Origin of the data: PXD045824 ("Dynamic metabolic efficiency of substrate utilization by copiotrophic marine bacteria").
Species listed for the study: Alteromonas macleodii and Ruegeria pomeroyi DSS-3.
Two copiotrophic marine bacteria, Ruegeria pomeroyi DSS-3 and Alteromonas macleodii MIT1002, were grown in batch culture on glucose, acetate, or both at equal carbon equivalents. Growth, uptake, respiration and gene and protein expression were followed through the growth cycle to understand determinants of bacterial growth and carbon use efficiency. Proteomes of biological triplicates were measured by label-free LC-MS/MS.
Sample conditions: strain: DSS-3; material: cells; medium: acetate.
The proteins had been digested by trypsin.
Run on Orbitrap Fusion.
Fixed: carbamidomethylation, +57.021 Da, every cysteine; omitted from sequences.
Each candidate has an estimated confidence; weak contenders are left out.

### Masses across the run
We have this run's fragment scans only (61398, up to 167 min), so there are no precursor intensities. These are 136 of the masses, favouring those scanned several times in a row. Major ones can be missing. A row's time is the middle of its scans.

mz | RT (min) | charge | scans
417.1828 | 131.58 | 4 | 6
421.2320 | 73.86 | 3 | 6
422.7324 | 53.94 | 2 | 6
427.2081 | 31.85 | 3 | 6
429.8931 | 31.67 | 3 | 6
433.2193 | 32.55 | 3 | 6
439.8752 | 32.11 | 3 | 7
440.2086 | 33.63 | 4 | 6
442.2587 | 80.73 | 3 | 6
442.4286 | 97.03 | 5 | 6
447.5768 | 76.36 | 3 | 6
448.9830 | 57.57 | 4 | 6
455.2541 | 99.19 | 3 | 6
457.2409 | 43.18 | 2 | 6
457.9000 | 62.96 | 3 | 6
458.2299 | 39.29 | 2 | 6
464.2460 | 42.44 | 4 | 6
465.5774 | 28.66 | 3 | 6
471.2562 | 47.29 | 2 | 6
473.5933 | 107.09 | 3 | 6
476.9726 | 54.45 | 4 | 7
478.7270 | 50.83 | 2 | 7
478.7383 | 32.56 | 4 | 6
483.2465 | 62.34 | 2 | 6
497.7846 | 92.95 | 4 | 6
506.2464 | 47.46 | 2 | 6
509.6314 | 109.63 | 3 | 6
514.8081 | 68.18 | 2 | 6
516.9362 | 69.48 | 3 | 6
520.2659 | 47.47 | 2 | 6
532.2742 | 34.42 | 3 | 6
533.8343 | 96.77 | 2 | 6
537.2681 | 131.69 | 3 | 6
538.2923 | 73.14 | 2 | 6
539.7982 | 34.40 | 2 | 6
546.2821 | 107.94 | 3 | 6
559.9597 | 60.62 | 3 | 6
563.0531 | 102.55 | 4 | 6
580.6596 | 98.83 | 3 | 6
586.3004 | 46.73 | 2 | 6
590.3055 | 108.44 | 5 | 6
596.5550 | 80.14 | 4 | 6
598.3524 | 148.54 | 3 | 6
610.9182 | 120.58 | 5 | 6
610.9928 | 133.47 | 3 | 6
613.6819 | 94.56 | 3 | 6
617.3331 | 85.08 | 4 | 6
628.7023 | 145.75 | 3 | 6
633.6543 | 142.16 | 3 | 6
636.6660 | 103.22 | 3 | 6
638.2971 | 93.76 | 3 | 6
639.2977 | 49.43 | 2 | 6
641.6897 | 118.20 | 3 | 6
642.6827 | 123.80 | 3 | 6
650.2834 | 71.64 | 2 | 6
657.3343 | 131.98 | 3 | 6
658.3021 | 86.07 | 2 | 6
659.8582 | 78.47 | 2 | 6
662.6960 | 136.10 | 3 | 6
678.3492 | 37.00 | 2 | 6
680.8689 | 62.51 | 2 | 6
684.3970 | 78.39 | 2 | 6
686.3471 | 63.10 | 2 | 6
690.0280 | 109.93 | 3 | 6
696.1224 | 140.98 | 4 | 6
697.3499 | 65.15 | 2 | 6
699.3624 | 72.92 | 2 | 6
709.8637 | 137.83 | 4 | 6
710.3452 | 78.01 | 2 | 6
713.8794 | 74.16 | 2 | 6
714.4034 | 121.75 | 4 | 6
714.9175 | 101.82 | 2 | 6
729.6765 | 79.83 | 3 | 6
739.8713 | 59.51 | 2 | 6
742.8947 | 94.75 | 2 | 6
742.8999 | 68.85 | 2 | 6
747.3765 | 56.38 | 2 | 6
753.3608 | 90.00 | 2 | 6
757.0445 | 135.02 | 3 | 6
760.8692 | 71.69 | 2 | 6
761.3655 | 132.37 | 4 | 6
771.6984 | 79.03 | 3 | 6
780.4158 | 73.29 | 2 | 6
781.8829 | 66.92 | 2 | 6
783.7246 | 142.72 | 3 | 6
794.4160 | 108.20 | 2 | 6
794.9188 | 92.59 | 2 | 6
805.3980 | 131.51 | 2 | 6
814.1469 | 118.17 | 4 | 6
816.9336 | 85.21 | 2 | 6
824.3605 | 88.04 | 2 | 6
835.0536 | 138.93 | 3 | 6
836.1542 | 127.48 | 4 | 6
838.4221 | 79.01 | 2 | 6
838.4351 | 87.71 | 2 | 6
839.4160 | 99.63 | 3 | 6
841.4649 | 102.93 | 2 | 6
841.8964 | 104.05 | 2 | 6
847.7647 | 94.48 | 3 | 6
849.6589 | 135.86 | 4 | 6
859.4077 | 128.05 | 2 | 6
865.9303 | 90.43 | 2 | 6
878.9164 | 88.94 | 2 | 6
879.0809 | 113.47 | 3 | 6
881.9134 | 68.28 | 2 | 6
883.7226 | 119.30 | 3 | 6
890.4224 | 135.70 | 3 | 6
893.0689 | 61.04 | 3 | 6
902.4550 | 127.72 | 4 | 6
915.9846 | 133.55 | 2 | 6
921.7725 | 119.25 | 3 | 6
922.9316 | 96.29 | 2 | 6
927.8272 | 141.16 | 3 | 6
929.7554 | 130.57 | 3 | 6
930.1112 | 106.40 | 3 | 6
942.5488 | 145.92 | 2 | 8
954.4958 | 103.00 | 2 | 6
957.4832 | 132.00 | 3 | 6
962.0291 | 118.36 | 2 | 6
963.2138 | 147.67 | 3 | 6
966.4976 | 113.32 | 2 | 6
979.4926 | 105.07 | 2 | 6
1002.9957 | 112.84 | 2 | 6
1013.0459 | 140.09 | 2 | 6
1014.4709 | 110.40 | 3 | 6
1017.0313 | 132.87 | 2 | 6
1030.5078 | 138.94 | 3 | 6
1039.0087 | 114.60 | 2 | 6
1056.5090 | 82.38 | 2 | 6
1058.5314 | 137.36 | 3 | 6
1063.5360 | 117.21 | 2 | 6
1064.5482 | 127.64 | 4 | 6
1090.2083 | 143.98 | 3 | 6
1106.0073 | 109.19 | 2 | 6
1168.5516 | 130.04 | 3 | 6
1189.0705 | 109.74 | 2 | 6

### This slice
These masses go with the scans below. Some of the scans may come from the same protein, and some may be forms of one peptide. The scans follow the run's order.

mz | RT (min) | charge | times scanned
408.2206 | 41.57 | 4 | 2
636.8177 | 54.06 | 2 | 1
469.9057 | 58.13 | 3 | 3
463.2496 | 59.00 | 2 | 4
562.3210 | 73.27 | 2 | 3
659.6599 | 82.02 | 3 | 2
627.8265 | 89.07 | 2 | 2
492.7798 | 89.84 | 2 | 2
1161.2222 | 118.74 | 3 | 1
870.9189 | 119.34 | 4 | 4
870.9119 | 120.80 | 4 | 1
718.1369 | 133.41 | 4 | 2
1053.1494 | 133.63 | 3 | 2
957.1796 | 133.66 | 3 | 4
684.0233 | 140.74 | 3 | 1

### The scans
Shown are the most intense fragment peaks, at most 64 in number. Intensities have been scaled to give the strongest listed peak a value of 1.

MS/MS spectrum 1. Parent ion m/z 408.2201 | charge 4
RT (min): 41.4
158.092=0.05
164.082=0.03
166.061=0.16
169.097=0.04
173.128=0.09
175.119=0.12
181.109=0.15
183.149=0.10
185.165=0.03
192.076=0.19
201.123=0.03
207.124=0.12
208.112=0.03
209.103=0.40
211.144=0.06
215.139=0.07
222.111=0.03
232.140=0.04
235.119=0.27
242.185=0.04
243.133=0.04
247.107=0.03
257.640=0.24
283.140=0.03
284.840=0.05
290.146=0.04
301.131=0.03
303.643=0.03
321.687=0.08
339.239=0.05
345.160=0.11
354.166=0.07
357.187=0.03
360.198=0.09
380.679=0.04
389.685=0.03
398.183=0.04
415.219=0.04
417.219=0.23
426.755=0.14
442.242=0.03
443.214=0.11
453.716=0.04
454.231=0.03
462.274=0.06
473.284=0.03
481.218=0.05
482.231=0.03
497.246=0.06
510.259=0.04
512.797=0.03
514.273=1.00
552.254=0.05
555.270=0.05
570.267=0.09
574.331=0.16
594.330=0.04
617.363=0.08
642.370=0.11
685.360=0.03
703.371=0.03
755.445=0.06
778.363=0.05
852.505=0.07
Interpretation: AHPHYTAPLKPGQGR
Reliability: 99%
From: Xanthine dehydrogenase family protein, large subunit (SPOA0414, Q5LKG7)
Peak identities: 175.119 is y1, 232.140 is y2, 360.198 is y3, 417.219 is y4, 514.273 is y5, 257.640 is y5++, 642.370 is y6, 321.687 is y6++, 755.445 is y7, 852.505 is y8, 426.755 is y8++, 284.840 is y8+++, 462.274 is y9++, 512.797 is y10++, 594.330 is y11++, 442.242 is y12+++, 209.103 is b2, 443.214 is b4, 222.111 is b4++, 303.643 is b5++, 354.166 is b6++, 778.363 is b7, 389.685 is b7++, 158.092 is y1-NH3, 497.246 is y5-NH3, 345.160 is b6-H2O++, 380.679 is b7-H2O++, 181.109 is a2, 415.219 is a4, 169.097 is AP internal, 183.149 is PL-CO internal, 207.124 is HP-CO internal, 211.144 is PL internal, 235.119 is HP internal, 242.185 is LK internal, 283.140 is PGQ internal, 301.131 is HY internal, 339.239 is PLK internal, 398.183 is PHY internal, 570.267 is PHYTA internal

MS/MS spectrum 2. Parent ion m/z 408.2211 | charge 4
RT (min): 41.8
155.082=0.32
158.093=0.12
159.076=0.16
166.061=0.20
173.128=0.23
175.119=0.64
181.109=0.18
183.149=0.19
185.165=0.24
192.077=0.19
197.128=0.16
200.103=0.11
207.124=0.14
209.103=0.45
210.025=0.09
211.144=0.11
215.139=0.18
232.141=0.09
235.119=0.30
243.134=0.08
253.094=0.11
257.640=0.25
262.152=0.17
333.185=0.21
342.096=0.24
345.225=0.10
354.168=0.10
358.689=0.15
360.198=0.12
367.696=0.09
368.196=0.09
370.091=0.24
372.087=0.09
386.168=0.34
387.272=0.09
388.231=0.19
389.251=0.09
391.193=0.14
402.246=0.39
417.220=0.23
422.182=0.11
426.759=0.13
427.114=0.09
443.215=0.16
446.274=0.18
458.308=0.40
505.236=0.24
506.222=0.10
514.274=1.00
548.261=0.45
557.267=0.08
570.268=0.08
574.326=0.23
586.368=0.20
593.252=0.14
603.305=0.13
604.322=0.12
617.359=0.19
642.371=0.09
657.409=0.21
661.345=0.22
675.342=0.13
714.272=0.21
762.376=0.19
The same precursor as scan 1 and at about the same time. Shared peaks include scan 1's y1, y2, y3, y4, y5, y5++, y6 and y8++.
Interpretation: AHPHYTAPLKPGQGR
Reliability: 99%
From: Xanthine dehydrogenase family protein, large subunit (SPOA0414, Q5LKG7)
Peak identities: 175.119 is y1, 232.141 is y2, 360.198 is y3, 417.220 is y4, 514.274 is y5, 257.640 is y5++, 642.371 is y6, 426.759 is y8++, 209.103 is b2, 443.215 is b4, 354.168 is b6++, 158.093 is y1-NH3, 181.109 is a2, 570.268 is PHYTA internal

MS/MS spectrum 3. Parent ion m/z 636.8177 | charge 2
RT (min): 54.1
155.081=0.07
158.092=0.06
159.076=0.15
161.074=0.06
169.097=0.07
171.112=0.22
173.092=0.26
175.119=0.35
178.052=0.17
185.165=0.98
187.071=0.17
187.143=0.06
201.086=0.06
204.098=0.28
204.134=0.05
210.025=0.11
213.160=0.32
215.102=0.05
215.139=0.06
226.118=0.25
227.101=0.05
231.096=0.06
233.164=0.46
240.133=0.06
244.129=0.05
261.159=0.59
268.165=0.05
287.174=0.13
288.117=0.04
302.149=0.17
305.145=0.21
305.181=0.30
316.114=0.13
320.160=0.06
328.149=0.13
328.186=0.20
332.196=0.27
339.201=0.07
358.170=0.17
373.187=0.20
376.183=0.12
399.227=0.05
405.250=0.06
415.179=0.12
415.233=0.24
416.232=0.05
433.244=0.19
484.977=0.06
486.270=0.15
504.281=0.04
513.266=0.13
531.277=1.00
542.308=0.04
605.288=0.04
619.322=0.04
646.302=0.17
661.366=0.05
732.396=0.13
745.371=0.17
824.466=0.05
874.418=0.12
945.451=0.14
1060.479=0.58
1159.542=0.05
Interpretation: IVDAEVDPETGK
Reliability: 99%
From: Xanthine dehydrogenase family protein, large subunit (SPOA0414, Q5LKG7)
Peak identities: 204.134 is y2, 305.181 is y3, 531.277 is y5, 646.302 is y6, 745.371 is y7, 373.187 is y7++, 874.418 is y8, 945.451 is y9, 1060.479 is y10, 1159.542 is y11, 213.160 is b2, 328.186 is b3, 399.227 is b4, 287.174 is y3-H2O, 513.266 is y5-H2O, 185.165 is a2, 159.076 is TG internal, 173.092 is AE-CO internal, 187.071 is DA internal, 201.086 is AE internal, 215.102 is VD internal, 227.101 is PE internal, 231.096 is ET internal, 288.117 is ETG internal, 316.114 is DAE internal, 328.149 is PET internal, 415.179 is VDAE internal

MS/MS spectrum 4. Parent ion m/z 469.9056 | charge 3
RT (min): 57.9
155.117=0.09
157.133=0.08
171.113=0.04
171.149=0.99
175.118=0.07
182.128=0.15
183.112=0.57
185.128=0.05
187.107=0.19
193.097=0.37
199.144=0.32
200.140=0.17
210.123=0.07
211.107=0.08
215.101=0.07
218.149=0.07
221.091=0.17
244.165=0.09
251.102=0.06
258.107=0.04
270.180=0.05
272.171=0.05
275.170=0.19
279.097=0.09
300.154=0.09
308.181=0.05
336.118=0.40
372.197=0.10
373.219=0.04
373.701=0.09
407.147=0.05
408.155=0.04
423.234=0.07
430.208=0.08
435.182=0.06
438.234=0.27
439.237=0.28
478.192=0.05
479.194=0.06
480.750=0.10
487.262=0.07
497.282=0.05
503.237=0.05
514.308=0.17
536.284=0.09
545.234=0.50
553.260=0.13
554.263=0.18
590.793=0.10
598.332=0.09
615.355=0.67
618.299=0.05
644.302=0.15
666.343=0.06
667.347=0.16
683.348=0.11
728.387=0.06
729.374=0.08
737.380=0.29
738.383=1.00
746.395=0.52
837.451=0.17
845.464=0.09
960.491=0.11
Interpretation: QVGYDVMTNRPK
Reliability: 99%
From: Xanthine dehydrogenase family protein, large subunit (SPOA0414, Q5LKG7)
Peak identities: 244.165 is y2, 514.308 is y4, 615.355 is y5, 308.181 is y5++, 746.395 is y6, 373.701 is y6++, 845.464 is y7, 423.234 is y7++, 960.491 is y8, 480.750 is y8++, 590.793 is y10++, 497.282 is y4-NH3, 598.332 is y5-NH3, 728.387 is y6-H2O, 729.374 is y6-NH3, 210.123 is b2-H2O, 211.107 is b2-NH3, 430.208 is b4-H2O, 545.234 is b5-H2O, 644.302 is b6-H2O, 200.140 is a2, 336.118 is GYD internal, 372.197 is TNR internal, 503.237 is MTNR internal
Likely interfering peptide: AGEFYTPR (2+, m/z 470.73): 175.118 is y1, 258.107 is b3, 272.171 is y2, 373.219 is y3, 536.284 is y4, 683.348 is y5

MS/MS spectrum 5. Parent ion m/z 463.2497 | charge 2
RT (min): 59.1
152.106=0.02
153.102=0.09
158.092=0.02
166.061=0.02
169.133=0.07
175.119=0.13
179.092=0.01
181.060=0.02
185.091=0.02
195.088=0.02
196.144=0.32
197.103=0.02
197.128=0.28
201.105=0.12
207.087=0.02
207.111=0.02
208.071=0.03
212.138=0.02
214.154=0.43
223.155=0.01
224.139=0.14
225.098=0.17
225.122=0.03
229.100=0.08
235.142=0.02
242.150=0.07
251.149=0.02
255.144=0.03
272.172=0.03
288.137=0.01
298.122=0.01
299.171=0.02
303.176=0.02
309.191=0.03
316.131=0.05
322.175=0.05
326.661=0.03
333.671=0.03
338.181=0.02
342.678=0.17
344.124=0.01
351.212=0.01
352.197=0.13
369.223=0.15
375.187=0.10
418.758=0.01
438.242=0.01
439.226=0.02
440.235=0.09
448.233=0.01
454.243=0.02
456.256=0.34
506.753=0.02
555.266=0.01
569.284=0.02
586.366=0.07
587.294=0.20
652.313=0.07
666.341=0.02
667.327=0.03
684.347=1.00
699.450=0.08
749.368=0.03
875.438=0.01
Interpretation: QLPMSPPR
Reliability: 99%
From: Xanthine dehydrogenase family protein, large subunit (SPOA0414, Q5LKG7)
Peak identities: 175.119 is y1, 272.172 is y2, 369.223 is y3, 456.256 is y4, 587.294 is y5, 684.347 is y6, 342.678 is y6++, 242.150 is b2, 158.092 is y1-NH3, 255.144 is y2-NH3, 351.212 is y3-H2O, 352.197 is y3-NH3, 438.242 is y4-H2O, 439.226 is y4-NH3, 569.284 is y5-H2O, 666.341 is y6-H2O, 667.327 is y6-NH3, 333.671 is y6-H2O++, 224.139 is b2-H2O, 225.122 is b2-NH3, 322.175 is b3-NH3, 214.154 is a2, 454.243 is p-H2O++, 185.091 is SP internal, 201.105 is PM-CO internal, 229.100 is PM internal, 298.122 is PMS-H2O internal, 316.131 is PMS internal

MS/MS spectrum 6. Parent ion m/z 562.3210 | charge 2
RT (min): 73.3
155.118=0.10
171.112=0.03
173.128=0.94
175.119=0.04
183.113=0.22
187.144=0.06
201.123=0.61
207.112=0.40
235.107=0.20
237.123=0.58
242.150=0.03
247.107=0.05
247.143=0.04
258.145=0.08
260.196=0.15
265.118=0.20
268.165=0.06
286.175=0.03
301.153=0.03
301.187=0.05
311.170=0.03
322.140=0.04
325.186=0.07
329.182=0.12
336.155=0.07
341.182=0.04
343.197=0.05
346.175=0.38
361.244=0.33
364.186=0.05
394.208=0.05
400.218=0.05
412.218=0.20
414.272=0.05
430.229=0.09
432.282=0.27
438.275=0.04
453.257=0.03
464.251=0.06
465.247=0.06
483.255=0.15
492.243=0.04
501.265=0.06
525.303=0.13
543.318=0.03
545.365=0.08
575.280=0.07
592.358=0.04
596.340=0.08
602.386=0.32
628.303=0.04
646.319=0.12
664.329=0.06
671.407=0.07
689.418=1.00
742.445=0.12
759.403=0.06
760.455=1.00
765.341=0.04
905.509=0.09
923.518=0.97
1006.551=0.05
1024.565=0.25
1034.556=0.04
Interpretation: VTYASGLATIK
Reliability: 99%
From: Xanthine dehydrogenase family protein, large subunit (SPOA0414, Q5LKG7)
Peak identities: 260.196 is y2, 361.244 is y3, 432.282 is y4, 545.365 is y5, 602.386 is y6, 689.418 is y7, 760.455 is y8, 923.518 is y9, 1024.565 is y10, 201.123 is b2, 364.186 is b3, 414.272 is y4-H2O, 671.407 is y7-H2O, 742.445 is y8-H2O, 905.509 is y9-H2O, 453.257 is y9-H2O++, 1006.551 is y10-H2O, 183.113 is b2-H2O, 346.175 is b3-H2O, 173.128 is a2, 171.112 is GL internal, 207.112 is YA-CO internal, 235.107 is YA internal, 237.123 is TY-CO internal, 242.150 is GLA internal, 247.107 is TY-H2O internal, 258.145 is SGL internal, 265.118 is TY internal, 268.165 is LAT-H2O internal, 286.175 is LAT internal, 322.140 is YAS internal, 329.182 is ASGL internal, 336.155 is TYA internal, 343.197 is GLAT internal

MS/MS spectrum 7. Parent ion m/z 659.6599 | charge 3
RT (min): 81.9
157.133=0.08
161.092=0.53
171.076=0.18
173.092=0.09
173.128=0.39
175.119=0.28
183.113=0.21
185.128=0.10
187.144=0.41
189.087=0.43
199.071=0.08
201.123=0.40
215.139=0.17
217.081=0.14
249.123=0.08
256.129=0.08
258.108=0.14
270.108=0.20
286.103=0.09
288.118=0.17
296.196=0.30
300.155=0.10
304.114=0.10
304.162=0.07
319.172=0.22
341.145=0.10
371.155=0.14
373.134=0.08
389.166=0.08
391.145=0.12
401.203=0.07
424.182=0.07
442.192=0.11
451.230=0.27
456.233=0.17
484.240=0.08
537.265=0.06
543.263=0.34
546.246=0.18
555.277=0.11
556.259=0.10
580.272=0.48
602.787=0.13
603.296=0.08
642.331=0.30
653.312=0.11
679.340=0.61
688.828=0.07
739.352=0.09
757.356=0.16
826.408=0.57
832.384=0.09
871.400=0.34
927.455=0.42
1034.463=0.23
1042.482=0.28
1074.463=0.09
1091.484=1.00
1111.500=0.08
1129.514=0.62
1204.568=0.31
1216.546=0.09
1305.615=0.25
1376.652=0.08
Interpretation: VTIADTATLGYNDVSHGSR
Reliability: 99%
From: Xanthine dehydrogenase family protein, large subunit (SPOA0414, Q5LKG7)
Peak identities: 175.119 is y1, 319.172 is y3, 456.233 is y4, 543.263 is y5, 642.331 is y6, 757.356 is y7, 871.400 is y8, 1034.463 is y9, 1091.484 is y10, 546.246 is y10++, 1204.568 is y11, 602.787 is y11++, 1305.615 is y12, 653.312 is y12++, 1376.652 is y13, 688.828 is y13++, 739.352 is y14++, 832.384 is y16++, 201.123 is b2, 1074.463 is y10-NH3, 183.113 is b2-H2O, 296.196 is b3-H2O, 173.128 is a2, 157.133 is IA-CO internal, 173.092 is TA internal, 185.128 is IA internal, 187.144 is TI-CO internal, 199.071 is DT-H2O internal, 215.139 is TI internal, 217.081 is DT internal, 270.108 is ADT-H2O internal, 288.118 is ADT internal, 300.155 is IAD internal, 389.166 is DTAT internal, 401.203 is TIAD internal
Likely interfering peptide: TSSDTFVEFER (2+, m/z 659.30): 189.087 is b2, 304.162 is y2, 391.145 is b4, 451.230 is y3, 580.272 is y4, 679.340 is y5, 826.408 is y6, 927.455 is y7, 1042.482 is y8, 1129.514 is y9, 1216.546 is y10

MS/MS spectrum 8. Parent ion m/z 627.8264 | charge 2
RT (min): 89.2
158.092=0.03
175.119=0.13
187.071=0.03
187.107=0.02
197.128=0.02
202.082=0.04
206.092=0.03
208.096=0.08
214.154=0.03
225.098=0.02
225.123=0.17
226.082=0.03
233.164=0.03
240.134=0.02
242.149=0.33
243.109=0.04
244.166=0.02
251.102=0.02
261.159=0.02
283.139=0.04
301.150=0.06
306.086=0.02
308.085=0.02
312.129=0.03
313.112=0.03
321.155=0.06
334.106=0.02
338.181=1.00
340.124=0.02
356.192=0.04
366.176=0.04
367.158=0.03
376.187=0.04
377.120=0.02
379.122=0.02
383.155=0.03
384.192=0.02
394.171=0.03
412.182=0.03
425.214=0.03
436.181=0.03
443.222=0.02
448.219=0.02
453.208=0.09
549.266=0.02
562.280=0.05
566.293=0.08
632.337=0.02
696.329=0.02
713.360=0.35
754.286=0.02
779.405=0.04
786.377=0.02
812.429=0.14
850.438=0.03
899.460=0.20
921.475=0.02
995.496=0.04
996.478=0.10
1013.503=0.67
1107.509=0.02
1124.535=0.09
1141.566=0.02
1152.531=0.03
Interpretation: LQNSVFLDYR
Reliability: 99%
From: Xanthine dehydrogenase family protein, large subunit (SPOA0414, Q5LKG7)
Peak identities: 175.119 is y1, 338.181 is y2, 453.208 is y3, 566.293 is y4, 713.360 is y5, 812.429 is y6, 899.460 is y7, 1013.503 is y8, 1141.566 is y9, 242.149 is b2, 356.192 is b3, 443.222 is b4, 158.092 is y1-NH3, 321.155 is y2-NH3, 436.181 is y3-NH3, 549.266 is y4-NH3, 696.329 is y5-NH3, 995.496 is y8-H2O, 996.478 is y8-NH3, 1124.535 is y9-NH3, 562.280 is y9-H2O++, 225.123 is b2-NH3, 425.214 is b4-H2O, 214.154 is a2, 187.107 is SV internal, 202.082 is NS internal, 233.164 is FL-CO internal, 243.109 is QN internal, 261.159 is FL internal, 283.139 is NSV-H2O internal, 301.150 is NSV internal, 376.187 is FLD internal, 448.219 is NSVF internal

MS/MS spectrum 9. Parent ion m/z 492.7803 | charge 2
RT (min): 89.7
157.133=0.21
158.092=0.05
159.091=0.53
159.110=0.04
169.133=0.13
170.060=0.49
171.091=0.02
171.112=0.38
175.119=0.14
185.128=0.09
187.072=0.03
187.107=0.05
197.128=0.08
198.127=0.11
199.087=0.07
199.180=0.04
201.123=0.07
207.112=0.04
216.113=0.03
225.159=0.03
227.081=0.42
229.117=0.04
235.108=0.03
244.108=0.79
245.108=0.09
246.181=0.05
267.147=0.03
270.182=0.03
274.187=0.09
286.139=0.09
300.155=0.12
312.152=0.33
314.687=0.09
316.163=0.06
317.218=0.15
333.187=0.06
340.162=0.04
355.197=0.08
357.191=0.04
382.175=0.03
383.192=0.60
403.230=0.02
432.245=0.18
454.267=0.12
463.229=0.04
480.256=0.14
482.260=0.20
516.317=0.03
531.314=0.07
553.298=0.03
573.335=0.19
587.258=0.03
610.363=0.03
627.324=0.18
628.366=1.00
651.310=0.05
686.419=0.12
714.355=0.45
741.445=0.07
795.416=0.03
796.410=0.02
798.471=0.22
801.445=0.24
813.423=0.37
Interpretation: WGIPVDAVK
Reliability: 99%
From: Xanthine dehydrogenase family protein, large subunit (SPOA0414, Q5LKG7)
Peak identities: 246.181 is y2, 317.218 is y3, 432.245 is y4, 531.314 is y5, 628.366 is y6, 314.687 is y6++, 741.445 is y7, 798.471 is y8, 244.108 is b2, 357.191 is b3, 216.113 is a2, 286.139 is VDA internal, 312.152 is PVD internal, 383.192 is PVDA internal, 482.260 is PVDAV internal, 159.091 is imm. W, 245.108 is b2 isotope
Likely interfering peptide: AVVSFFASR (2+, m/z 492.27): 171.112 is b2, 175.119 is y1, 270.182 is b3, 333.187 is y3, 480.256 is y4, 627.324 is y5, 714.355 is y6, 813.423 is y7

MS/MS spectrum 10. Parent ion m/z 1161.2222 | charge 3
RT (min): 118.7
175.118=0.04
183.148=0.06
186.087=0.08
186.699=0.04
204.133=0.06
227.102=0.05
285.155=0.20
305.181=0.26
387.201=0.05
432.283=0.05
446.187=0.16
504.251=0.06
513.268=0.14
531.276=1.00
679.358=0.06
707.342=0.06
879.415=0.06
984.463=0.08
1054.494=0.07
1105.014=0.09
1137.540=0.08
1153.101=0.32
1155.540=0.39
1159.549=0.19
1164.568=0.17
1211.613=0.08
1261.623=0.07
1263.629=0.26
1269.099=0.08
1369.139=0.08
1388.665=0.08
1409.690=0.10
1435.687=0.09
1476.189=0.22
Interpretation: TGGPISGHFEATPEGAGVSFATHIVDAEVDPETGK at M+1
Reliability: 90%
From: Xanthine dehydrogenase family protein, large subunit (SPOA0414, Q5LKG7)
Peak identities: 204.133 is y2, 305.181 is y3, 531.276 is y5, 1159.549 is y11, 1409.690 is y13, 513.268 is b6, 707.342 is b8, 1054.494 is b11, 1155.540 is b12, 1105.014 is b23++, 1476.189 is y29-NH3++, 1137.540 is b12-H2O, 186.087 is GAG internal, 227.102 is PE internal, 285.155 is GAGV internal

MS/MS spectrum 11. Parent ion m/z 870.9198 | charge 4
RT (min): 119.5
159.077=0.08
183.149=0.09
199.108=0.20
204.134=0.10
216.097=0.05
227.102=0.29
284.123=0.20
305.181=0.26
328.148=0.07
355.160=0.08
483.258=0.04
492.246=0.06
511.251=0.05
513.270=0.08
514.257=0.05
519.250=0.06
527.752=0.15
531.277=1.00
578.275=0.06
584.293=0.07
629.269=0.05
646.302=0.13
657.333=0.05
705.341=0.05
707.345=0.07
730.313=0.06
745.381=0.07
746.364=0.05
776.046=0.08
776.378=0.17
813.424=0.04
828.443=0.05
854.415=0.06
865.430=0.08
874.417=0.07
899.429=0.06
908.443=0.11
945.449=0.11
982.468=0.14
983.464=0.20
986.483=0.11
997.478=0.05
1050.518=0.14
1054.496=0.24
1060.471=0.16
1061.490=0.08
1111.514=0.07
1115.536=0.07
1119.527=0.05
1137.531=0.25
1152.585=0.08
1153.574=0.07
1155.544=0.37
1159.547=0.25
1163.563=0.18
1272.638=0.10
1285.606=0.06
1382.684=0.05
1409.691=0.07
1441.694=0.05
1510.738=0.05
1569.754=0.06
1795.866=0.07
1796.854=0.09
Compared with scan 3, this peptide measures about 2208.03 Da heavier. The peaks in common include that scan's y3, y5, y6, y7, y8, y9, y10 and y11.
Interpretation: TGGPISGHFEATPEGAGVSFATHIVDAEVDPETGK
Reliability: 99%
From: Xanthine dehydrogenase family protein, large subunit (SPOA0414, Q5LKG7)
Peak identities: 204.134 is y2, 305.181 is y3, 531.277 is y5, 646.302 is y6, 745.381 is y7, 874.417 is y8, 945.449 is y9, 1060.471 is y10, 1159.547 is y11, 1272.638 is y12, 1409.691 is y13, 705.341 is y13++, 1510.738 is y14, 908.443 is y17++, 986.483 is y19++, 1050.518 is y21++, 1163.563 is y23++, 776.046 is y23+++, 159.077 is b2, 216.097 is b3, 513.270 is b6, 707.345 is b8, 854.415 is b9, 983.464 is b10, 1054.496 is b11, 527.752 is b11++, 1155.544 is b12, 578.275 is b12++, 514.257 is y5-NH3, 899.429 is y17-H2O++, 1137.531 is b12-H2O, 199.108 is TP internal, 227.102 is PE internal, 284.123 is PEG internal, 328.148 is TPE internal, 355.160 is PEGA internal, 511.251 is PEGAGV internal, 776.378 is y23+++ isotope

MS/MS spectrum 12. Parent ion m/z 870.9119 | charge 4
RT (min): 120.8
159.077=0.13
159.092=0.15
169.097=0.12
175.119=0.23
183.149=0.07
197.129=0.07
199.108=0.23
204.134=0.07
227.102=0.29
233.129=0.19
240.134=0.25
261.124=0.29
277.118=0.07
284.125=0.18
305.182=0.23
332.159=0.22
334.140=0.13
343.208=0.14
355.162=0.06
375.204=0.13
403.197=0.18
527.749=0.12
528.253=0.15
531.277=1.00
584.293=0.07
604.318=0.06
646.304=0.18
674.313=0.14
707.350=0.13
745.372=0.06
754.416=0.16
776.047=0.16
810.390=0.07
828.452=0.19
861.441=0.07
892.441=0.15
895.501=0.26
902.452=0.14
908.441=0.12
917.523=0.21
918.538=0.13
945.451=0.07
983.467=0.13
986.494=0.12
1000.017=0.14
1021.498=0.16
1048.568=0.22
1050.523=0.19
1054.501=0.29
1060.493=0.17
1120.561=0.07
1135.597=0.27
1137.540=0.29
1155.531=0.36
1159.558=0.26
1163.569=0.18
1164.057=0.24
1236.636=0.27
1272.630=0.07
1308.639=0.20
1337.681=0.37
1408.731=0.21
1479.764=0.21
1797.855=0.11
The same precursor as scan 11. Recurring here: that scan's y10, y11, y12, y17++, y19++, y21++, y23++ and y23+++.
Interpretation: TGGPISGHFEATPEGAGVSFATHIVDAEVDPETGK
Reliability: 90%
From: Xanthine dehydrogenase family protein, large subunit (SPOA0414, Q5LKG7)
Peak identities: 204.134 is y2, 305.182 is y3, 531.277 is y5, 646.304 is y6, 745.372 is y7, 945.451 is y9, 1060.493 is y10, 1159.558 is y11, 1272.630 is y12, 908.441 is y17++, 986.494 is y19++, 1050.523 is y21++, 1163.569 is y23++, 776.047 is y23+++, 159.077 is b2, 707.350 is b8, 983.467 is b10, 1054.501 is b11, 527.749 is b11++, 1155.531 is b12, 1797.855 is y17-H2O, 1137.540 is b12-H2O, 284.125 is PEG internal, 355.162 is PEGA internal, 528.253 is b11++ isotope

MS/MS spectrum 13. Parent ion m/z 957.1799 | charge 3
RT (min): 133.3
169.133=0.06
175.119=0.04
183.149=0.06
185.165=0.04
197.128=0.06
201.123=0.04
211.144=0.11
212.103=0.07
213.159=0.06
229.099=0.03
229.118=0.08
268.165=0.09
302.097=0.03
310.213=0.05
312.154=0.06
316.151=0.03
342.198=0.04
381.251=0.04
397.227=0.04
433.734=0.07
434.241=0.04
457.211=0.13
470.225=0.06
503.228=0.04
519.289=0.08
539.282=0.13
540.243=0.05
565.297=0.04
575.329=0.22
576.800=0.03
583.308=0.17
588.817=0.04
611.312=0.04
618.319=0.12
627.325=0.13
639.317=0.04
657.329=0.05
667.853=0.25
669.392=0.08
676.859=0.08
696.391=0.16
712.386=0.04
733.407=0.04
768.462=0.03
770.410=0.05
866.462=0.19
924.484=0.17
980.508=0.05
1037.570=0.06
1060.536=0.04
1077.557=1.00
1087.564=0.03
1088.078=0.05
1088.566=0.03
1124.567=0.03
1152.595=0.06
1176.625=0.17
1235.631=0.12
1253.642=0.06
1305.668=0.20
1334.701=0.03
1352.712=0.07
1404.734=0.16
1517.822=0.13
Interpretation: IPVASDLPMIDTVIVEVPNPGHPFGVR
Reliability: 60%
Next best: PIVASDLPMIDTVIVEVPNPGHPFGVR (prob. 40%)
From: Xanthine dehydrogenase family protein, large subunit (SPOA0414, Q5LKG7), if the peptide is right
Peak identities, assuming the first: 175.119 is y1, 575.329 is y5, 712.386 is y6, 866.462 is y8, 433.734 is y8++, 980.508 is y9, 1077.557 is y10, 539.282 is y10++, 1176.625 is y11, 588.817 is y11++, 1305.668 is y12, 1404.734 is y13, 1517.822 is y14, 1087.564 is y20++, 211.144 is b2, 310.213 is b3, 381.251 is b4, 583.308 is b6, 696.391 is b7, 924.484 is b9, 1037.570 is b10, 1152.595 is b11, 1253.642 is b12, 1352.712 is b13, 1060.536 is y10-NH3, 565.297 is b6-H2O, 1235.631 is b12-H2O, 1334.701 is b13-H2O, 183.149 is a2, 169.133 is PV-CO internal, 185.165 is VI-CO internal, 197.128 is PV internal, 201.123 is TV internal, 212.103 is PN internal, 213.159 is VI internal, 229.099 is PM internal, 229.118 is DL internal, 268.165 is PVA internal, 316.151 is SDL internal, 457.211 is DLPM internal, 470.225 is PVASD internal, 657.329 is PMIDTV internal

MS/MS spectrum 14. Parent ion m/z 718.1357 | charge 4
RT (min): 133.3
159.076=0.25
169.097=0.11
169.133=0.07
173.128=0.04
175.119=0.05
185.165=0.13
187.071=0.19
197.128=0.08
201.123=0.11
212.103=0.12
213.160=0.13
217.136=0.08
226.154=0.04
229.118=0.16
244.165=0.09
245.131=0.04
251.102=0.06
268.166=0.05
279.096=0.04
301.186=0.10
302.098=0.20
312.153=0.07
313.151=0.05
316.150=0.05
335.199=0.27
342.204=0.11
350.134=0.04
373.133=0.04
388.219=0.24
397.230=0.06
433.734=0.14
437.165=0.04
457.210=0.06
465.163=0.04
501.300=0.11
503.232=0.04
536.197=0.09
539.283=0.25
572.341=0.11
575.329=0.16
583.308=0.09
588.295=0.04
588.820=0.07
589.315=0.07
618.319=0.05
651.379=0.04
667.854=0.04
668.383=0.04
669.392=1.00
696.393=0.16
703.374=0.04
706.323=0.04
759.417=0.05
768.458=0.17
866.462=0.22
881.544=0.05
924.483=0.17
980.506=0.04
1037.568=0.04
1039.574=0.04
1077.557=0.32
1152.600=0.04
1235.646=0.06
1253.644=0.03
Interpretation: IPVASDLPMIDTVIVEVPNPGHPFGVR
Reliability: 98%
From: Xanthine dehydrogenase family protein, large subunit (SPOA0414, Q5LKG7)
Peak identities: 175.119 is y1, 575.329 is y5, 866.462 is y8, 433.734 is y8++, 980.506 is y9, 1077.557 is y10, 539.283 is y10++, 588.820 is y11++, 759.417 is y14++, 583.308 is b6, 696.393 is b7, 924.483 is b9, 1037.568 is b10, 1152.600 is b11, 1253.644 is b12, 268.166 is PVA internal, 316.150 is SDL internal, 342.204 is IVE internal, 457.210 is DLPM internal, 503.232 is PNPGH internal

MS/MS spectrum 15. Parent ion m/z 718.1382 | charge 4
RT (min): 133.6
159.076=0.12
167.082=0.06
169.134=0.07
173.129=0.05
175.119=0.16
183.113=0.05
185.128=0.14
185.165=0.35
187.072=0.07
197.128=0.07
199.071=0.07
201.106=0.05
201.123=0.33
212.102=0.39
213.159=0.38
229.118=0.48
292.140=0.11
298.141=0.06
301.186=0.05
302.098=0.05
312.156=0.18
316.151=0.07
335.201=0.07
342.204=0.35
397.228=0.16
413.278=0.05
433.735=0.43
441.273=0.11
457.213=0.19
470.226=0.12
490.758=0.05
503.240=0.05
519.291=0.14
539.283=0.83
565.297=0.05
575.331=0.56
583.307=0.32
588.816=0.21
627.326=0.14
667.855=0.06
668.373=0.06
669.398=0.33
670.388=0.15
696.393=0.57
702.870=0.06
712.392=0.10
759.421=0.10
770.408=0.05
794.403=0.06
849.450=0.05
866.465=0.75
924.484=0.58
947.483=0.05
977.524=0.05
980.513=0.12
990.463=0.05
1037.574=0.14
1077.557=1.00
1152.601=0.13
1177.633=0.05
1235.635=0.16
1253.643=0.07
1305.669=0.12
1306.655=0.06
Same precursor as scan 14 and at about the same time. Recurring here: that scan's y5, y8, y8++, y9, y10, y10++, y11++ and y14++.
Interpretation: IPVASDLPMIDTVIVEVPNPGHPFGVR
Reliability: 95%
From: Xanthine dehydrogenase family protein, large subunit (SPOA0414, Q5LKG7)
Peak identities: 175.119 is y1, 575.331 is y5, 712.392 is y6, 866.465 is y8, 433.735 is y8++, 980.513 is y9, 490.758 is y9++, 1077.557 is y10, 539.283 is y10++, 588.816 is y11++, 1305.669 is y12, 702.870 is y13++, 759.421 is y14++, 583.307 is b6, 696.393 is b7, 924.484 is b9, 1037.574 is b10, 1152.601 is b11, 1253.643 is b12, 565.297 is b6-H2O, 1235.635 is b12-H2O, 159.076 is AS internal, 169.134 is PV-CO internal, 173.129 is TV-CO internal, 183.113 is TV-H2O internal, 185.165 is VI-CO internal, 197.128 is PV internal, 201.123 is TV internal, 212.102 is PN internal, 213.159 is VI internal, 229.118 is DL internal, 292.140 is PGH internal, 298.141 is SDL-H2O internal, 316.151 is SDL internal, 342.204 is IVE internal, 413.278 is TVIV internal, 441.273 is VIVE internal, 457.213 is DLPM internal, 470.226 is PVASD internal, 503.240 is PNPGH internal

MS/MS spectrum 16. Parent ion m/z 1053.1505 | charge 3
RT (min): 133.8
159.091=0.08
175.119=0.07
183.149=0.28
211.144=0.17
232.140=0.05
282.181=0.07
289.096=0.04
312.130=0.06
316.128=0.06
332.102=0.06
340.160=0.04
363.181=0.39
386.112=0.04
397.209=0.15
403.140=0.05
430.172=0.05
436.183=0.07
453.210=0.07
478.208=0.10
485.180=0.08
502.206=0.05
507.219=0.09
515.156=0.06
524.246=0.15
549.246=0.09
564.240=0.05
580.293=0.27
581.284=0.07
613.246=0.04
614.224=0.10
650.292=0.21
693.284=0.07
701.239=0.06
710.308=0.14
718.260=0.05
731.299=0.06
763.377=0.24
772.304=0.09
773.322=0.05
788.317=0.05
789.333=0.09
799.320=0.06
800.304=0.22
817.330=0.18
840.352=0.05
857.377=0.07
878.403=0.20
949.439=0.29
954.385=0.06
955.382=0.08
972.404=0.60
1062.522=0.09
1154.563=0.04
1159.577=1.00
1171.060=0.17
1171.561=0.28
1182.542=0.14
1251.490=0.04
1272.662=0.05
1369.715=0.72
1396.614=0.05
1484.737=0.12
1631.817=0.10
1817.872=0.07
Interpretation: WENGCAVPSGPNAGEFDPLPLADITADMGR
Reliability: 99%
From: Xanthine dehydrogenase family protein, large subunit (SPOA0414, Q5LKG7)
Peak identities: 175.119 is y1, 232.140 is y2, 363.181 is y3, 478.208 is y4, 549.246 is y5, 650.292 is y6, 763.377 is y7, 878.403 is y8, 949.439 is y9, 1062.522 is y10, 1159.577 is y11, 580.293 is y11++, 1272.662 is y12, 1369.715 is y13, 1484.737 is y14, 1631.817 is y15, 1817.872 is y17, 1171.060 is y23++, 316.128 is b2, 430.172 is b3, 718.260 is b6, 817.330 is b7, 701.239 is b6-NH3, 799.320 is b7-H2O, 800.304 is b7-NH3, 789.333 is a7, 183.149 is PL-CO internal, 211.144 is PL internal, 282.181 is PLA internal, 289.096 is GCA internal, 332.102 is NGC internal, 340.160 is GPNA internal, 397.209 is PLAD internal, 403.140 is NGCA internal, 453.210 is PSGPN internal, 524.246 is PSGPNA internal, 159.091 is imm. W, 1171.561 is y23++ isotope

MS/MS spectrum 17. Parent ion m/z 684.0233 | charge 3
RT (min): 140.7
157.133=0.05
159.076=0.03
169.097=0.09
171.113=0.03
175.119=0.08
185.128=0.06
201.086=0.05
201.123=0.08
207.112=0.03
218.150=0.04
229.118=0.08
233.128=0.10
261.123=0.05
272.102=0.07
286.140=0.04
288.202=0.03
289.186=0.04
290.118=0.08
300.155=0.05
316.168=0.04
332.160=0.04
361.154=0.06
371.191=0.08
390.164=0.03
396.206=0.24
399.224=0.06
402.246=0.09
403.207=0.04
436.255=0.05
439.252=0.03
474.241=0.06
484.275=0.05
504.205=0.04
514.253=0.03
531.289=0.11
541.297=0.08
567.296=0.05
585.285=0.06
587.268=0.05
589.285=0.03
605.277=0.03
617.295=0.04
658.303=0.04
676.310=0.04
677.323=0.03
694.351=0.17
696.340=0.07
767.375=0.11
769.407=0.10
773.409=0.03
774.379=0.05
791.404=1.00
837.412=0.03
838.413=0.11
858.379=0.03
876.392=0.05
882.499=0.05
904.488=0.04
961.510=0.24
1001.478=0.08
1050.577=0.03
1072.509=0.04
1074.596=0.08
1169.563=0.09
Interpretation: ASMALMAAEVLGIPYENIR at M+1
Reliability: 99%
From: Xanthine dehydrogenase family protein, large subunit (SPOA0414, Q5LKG7)
Peak identities: 175.119 is y1, 288.202 is y2, 402.246 is y3, 531.289 is y4, 694.351 is y5, 791.404 is y6, 396.206 is y6++, 904.488 is y7, 961.510 is y8, 1074.596 is y9, 159.076 is b2, 290.118 is b3, 361.154 is b4, 474.241 is b5, 605.277 is b6, 676.310 is b7, 876.392 is b9, 677.323 is y5-NH3, 774.379 is y6-NH3, 587.268 is b6-H2O, 658.303 is b7-H2O, 858.379 is b9-H2O, 157.133 is AL-CO internal, 171.113 is LG internal, 185.128 is AL internal, 201.086 is AE internal, 201.123 is EV-CO internal, 229.118 is EV internal, 233.128 is PY-CO internal, 261.123 is PY internal, 300.155 is AEV internal, 316.168 is MAL internal, 371.191 is AAEV internal, 390.164 is PYE internal, 399.224 is EVLG internal, 504.205 is PYEN internal, 617.295 is PYENI internal

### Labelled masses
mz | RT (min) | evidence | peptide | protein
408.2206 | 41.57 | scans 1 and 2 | AHPHYTAPLKPGQGR | Xanthine dehydrogenase family protein, large subunit (Q5LKG7)
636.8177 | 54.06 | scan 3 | IVDAEVDPETGK | Xanthine dehydrogenase family protein, large subunit (Q5LKG7)
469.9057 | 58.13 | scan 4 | QVGYDVMTNRPK | Xanthine dehydrogenase family protein, large subunit (Q5LKG7)
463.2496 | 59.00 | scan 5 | QLPMSPPR | Xanthine dehydrogenase family protein, large subunit (Q5LKG7)
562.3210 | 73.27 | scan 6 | VTYASGLATIK | Xanthine dehydrogenase family protein, large subunit (Q5LKG7)
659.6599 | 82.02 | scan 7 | VTIADTATLGYNDVSHGSR | Xanthine dehydrogenase family protein, large subunit (Q5LKG7)
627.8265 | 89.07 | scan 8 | LQNSVFLDYR | Xanthine dehydrogenase family protein, large subunit (Q5LKG7)
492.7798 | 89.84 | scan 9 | WGIPVDAVK | Xanthine dehydrogenase family protein, large subunit (Q5LKG7)
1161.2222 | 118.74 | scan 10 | TGGPISGHFEATPEGAGVSFATHIVDAEVDPETGK at M+1 | Xanthine dehydrogenase family protein, large subunit (Q5LKG7)
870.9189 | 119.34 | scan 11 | TGGPISGHFEATPEGAGVSFATHIVDAEVDPETGK | Xanthine dehydrogenase family protein, large subunit (Q5LKG7)
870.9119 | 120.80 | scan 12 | TGGPISGHFEATPEGAGVSFATHIVDAEVDPETGK | Xanthine dehydrogenase family protein, large subunit (Q5LKG7)
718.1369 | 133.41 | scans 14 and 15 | IPVASDLPMIDTVIVEVPNPGHPFGVR | Xanthine dehydrogenase family protein, large subunit (Q5LKG7)
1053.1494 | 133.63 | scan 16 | WENGCAVPSGPNAGEFDPLPLADITADMGR | Xanthine dehydrogenase family protein, large subunit (Q5LKG7)
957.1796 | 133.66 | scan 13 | IPVASDLPMIDTVIVEVPNPGHPFGVR (uncertain) | Xanthine dehydrogenase family protein, large subunit (Q5LKG7), if the peptide is right
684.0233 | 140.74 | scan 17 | ASMALMAAEVLGIPYENIR at M+1 | Xanthine dehydrogenase family protein, large subunit (Q5LKG7)

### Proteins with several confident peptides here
- Scans 1, 2, 3, 4, 5, 6, 7, 8, 9, 10, 11, 12, 14, 15, 16 and 17: 12 peptides of Xanthine dehydrogenase family protein, large subunit (SPOA0414, Q5LKG7). These scans cover residues 355-366, 432-446, 486-534, 551-624, 673-709 and 737-744 of its 753 residues. Scan 13 may belong here too.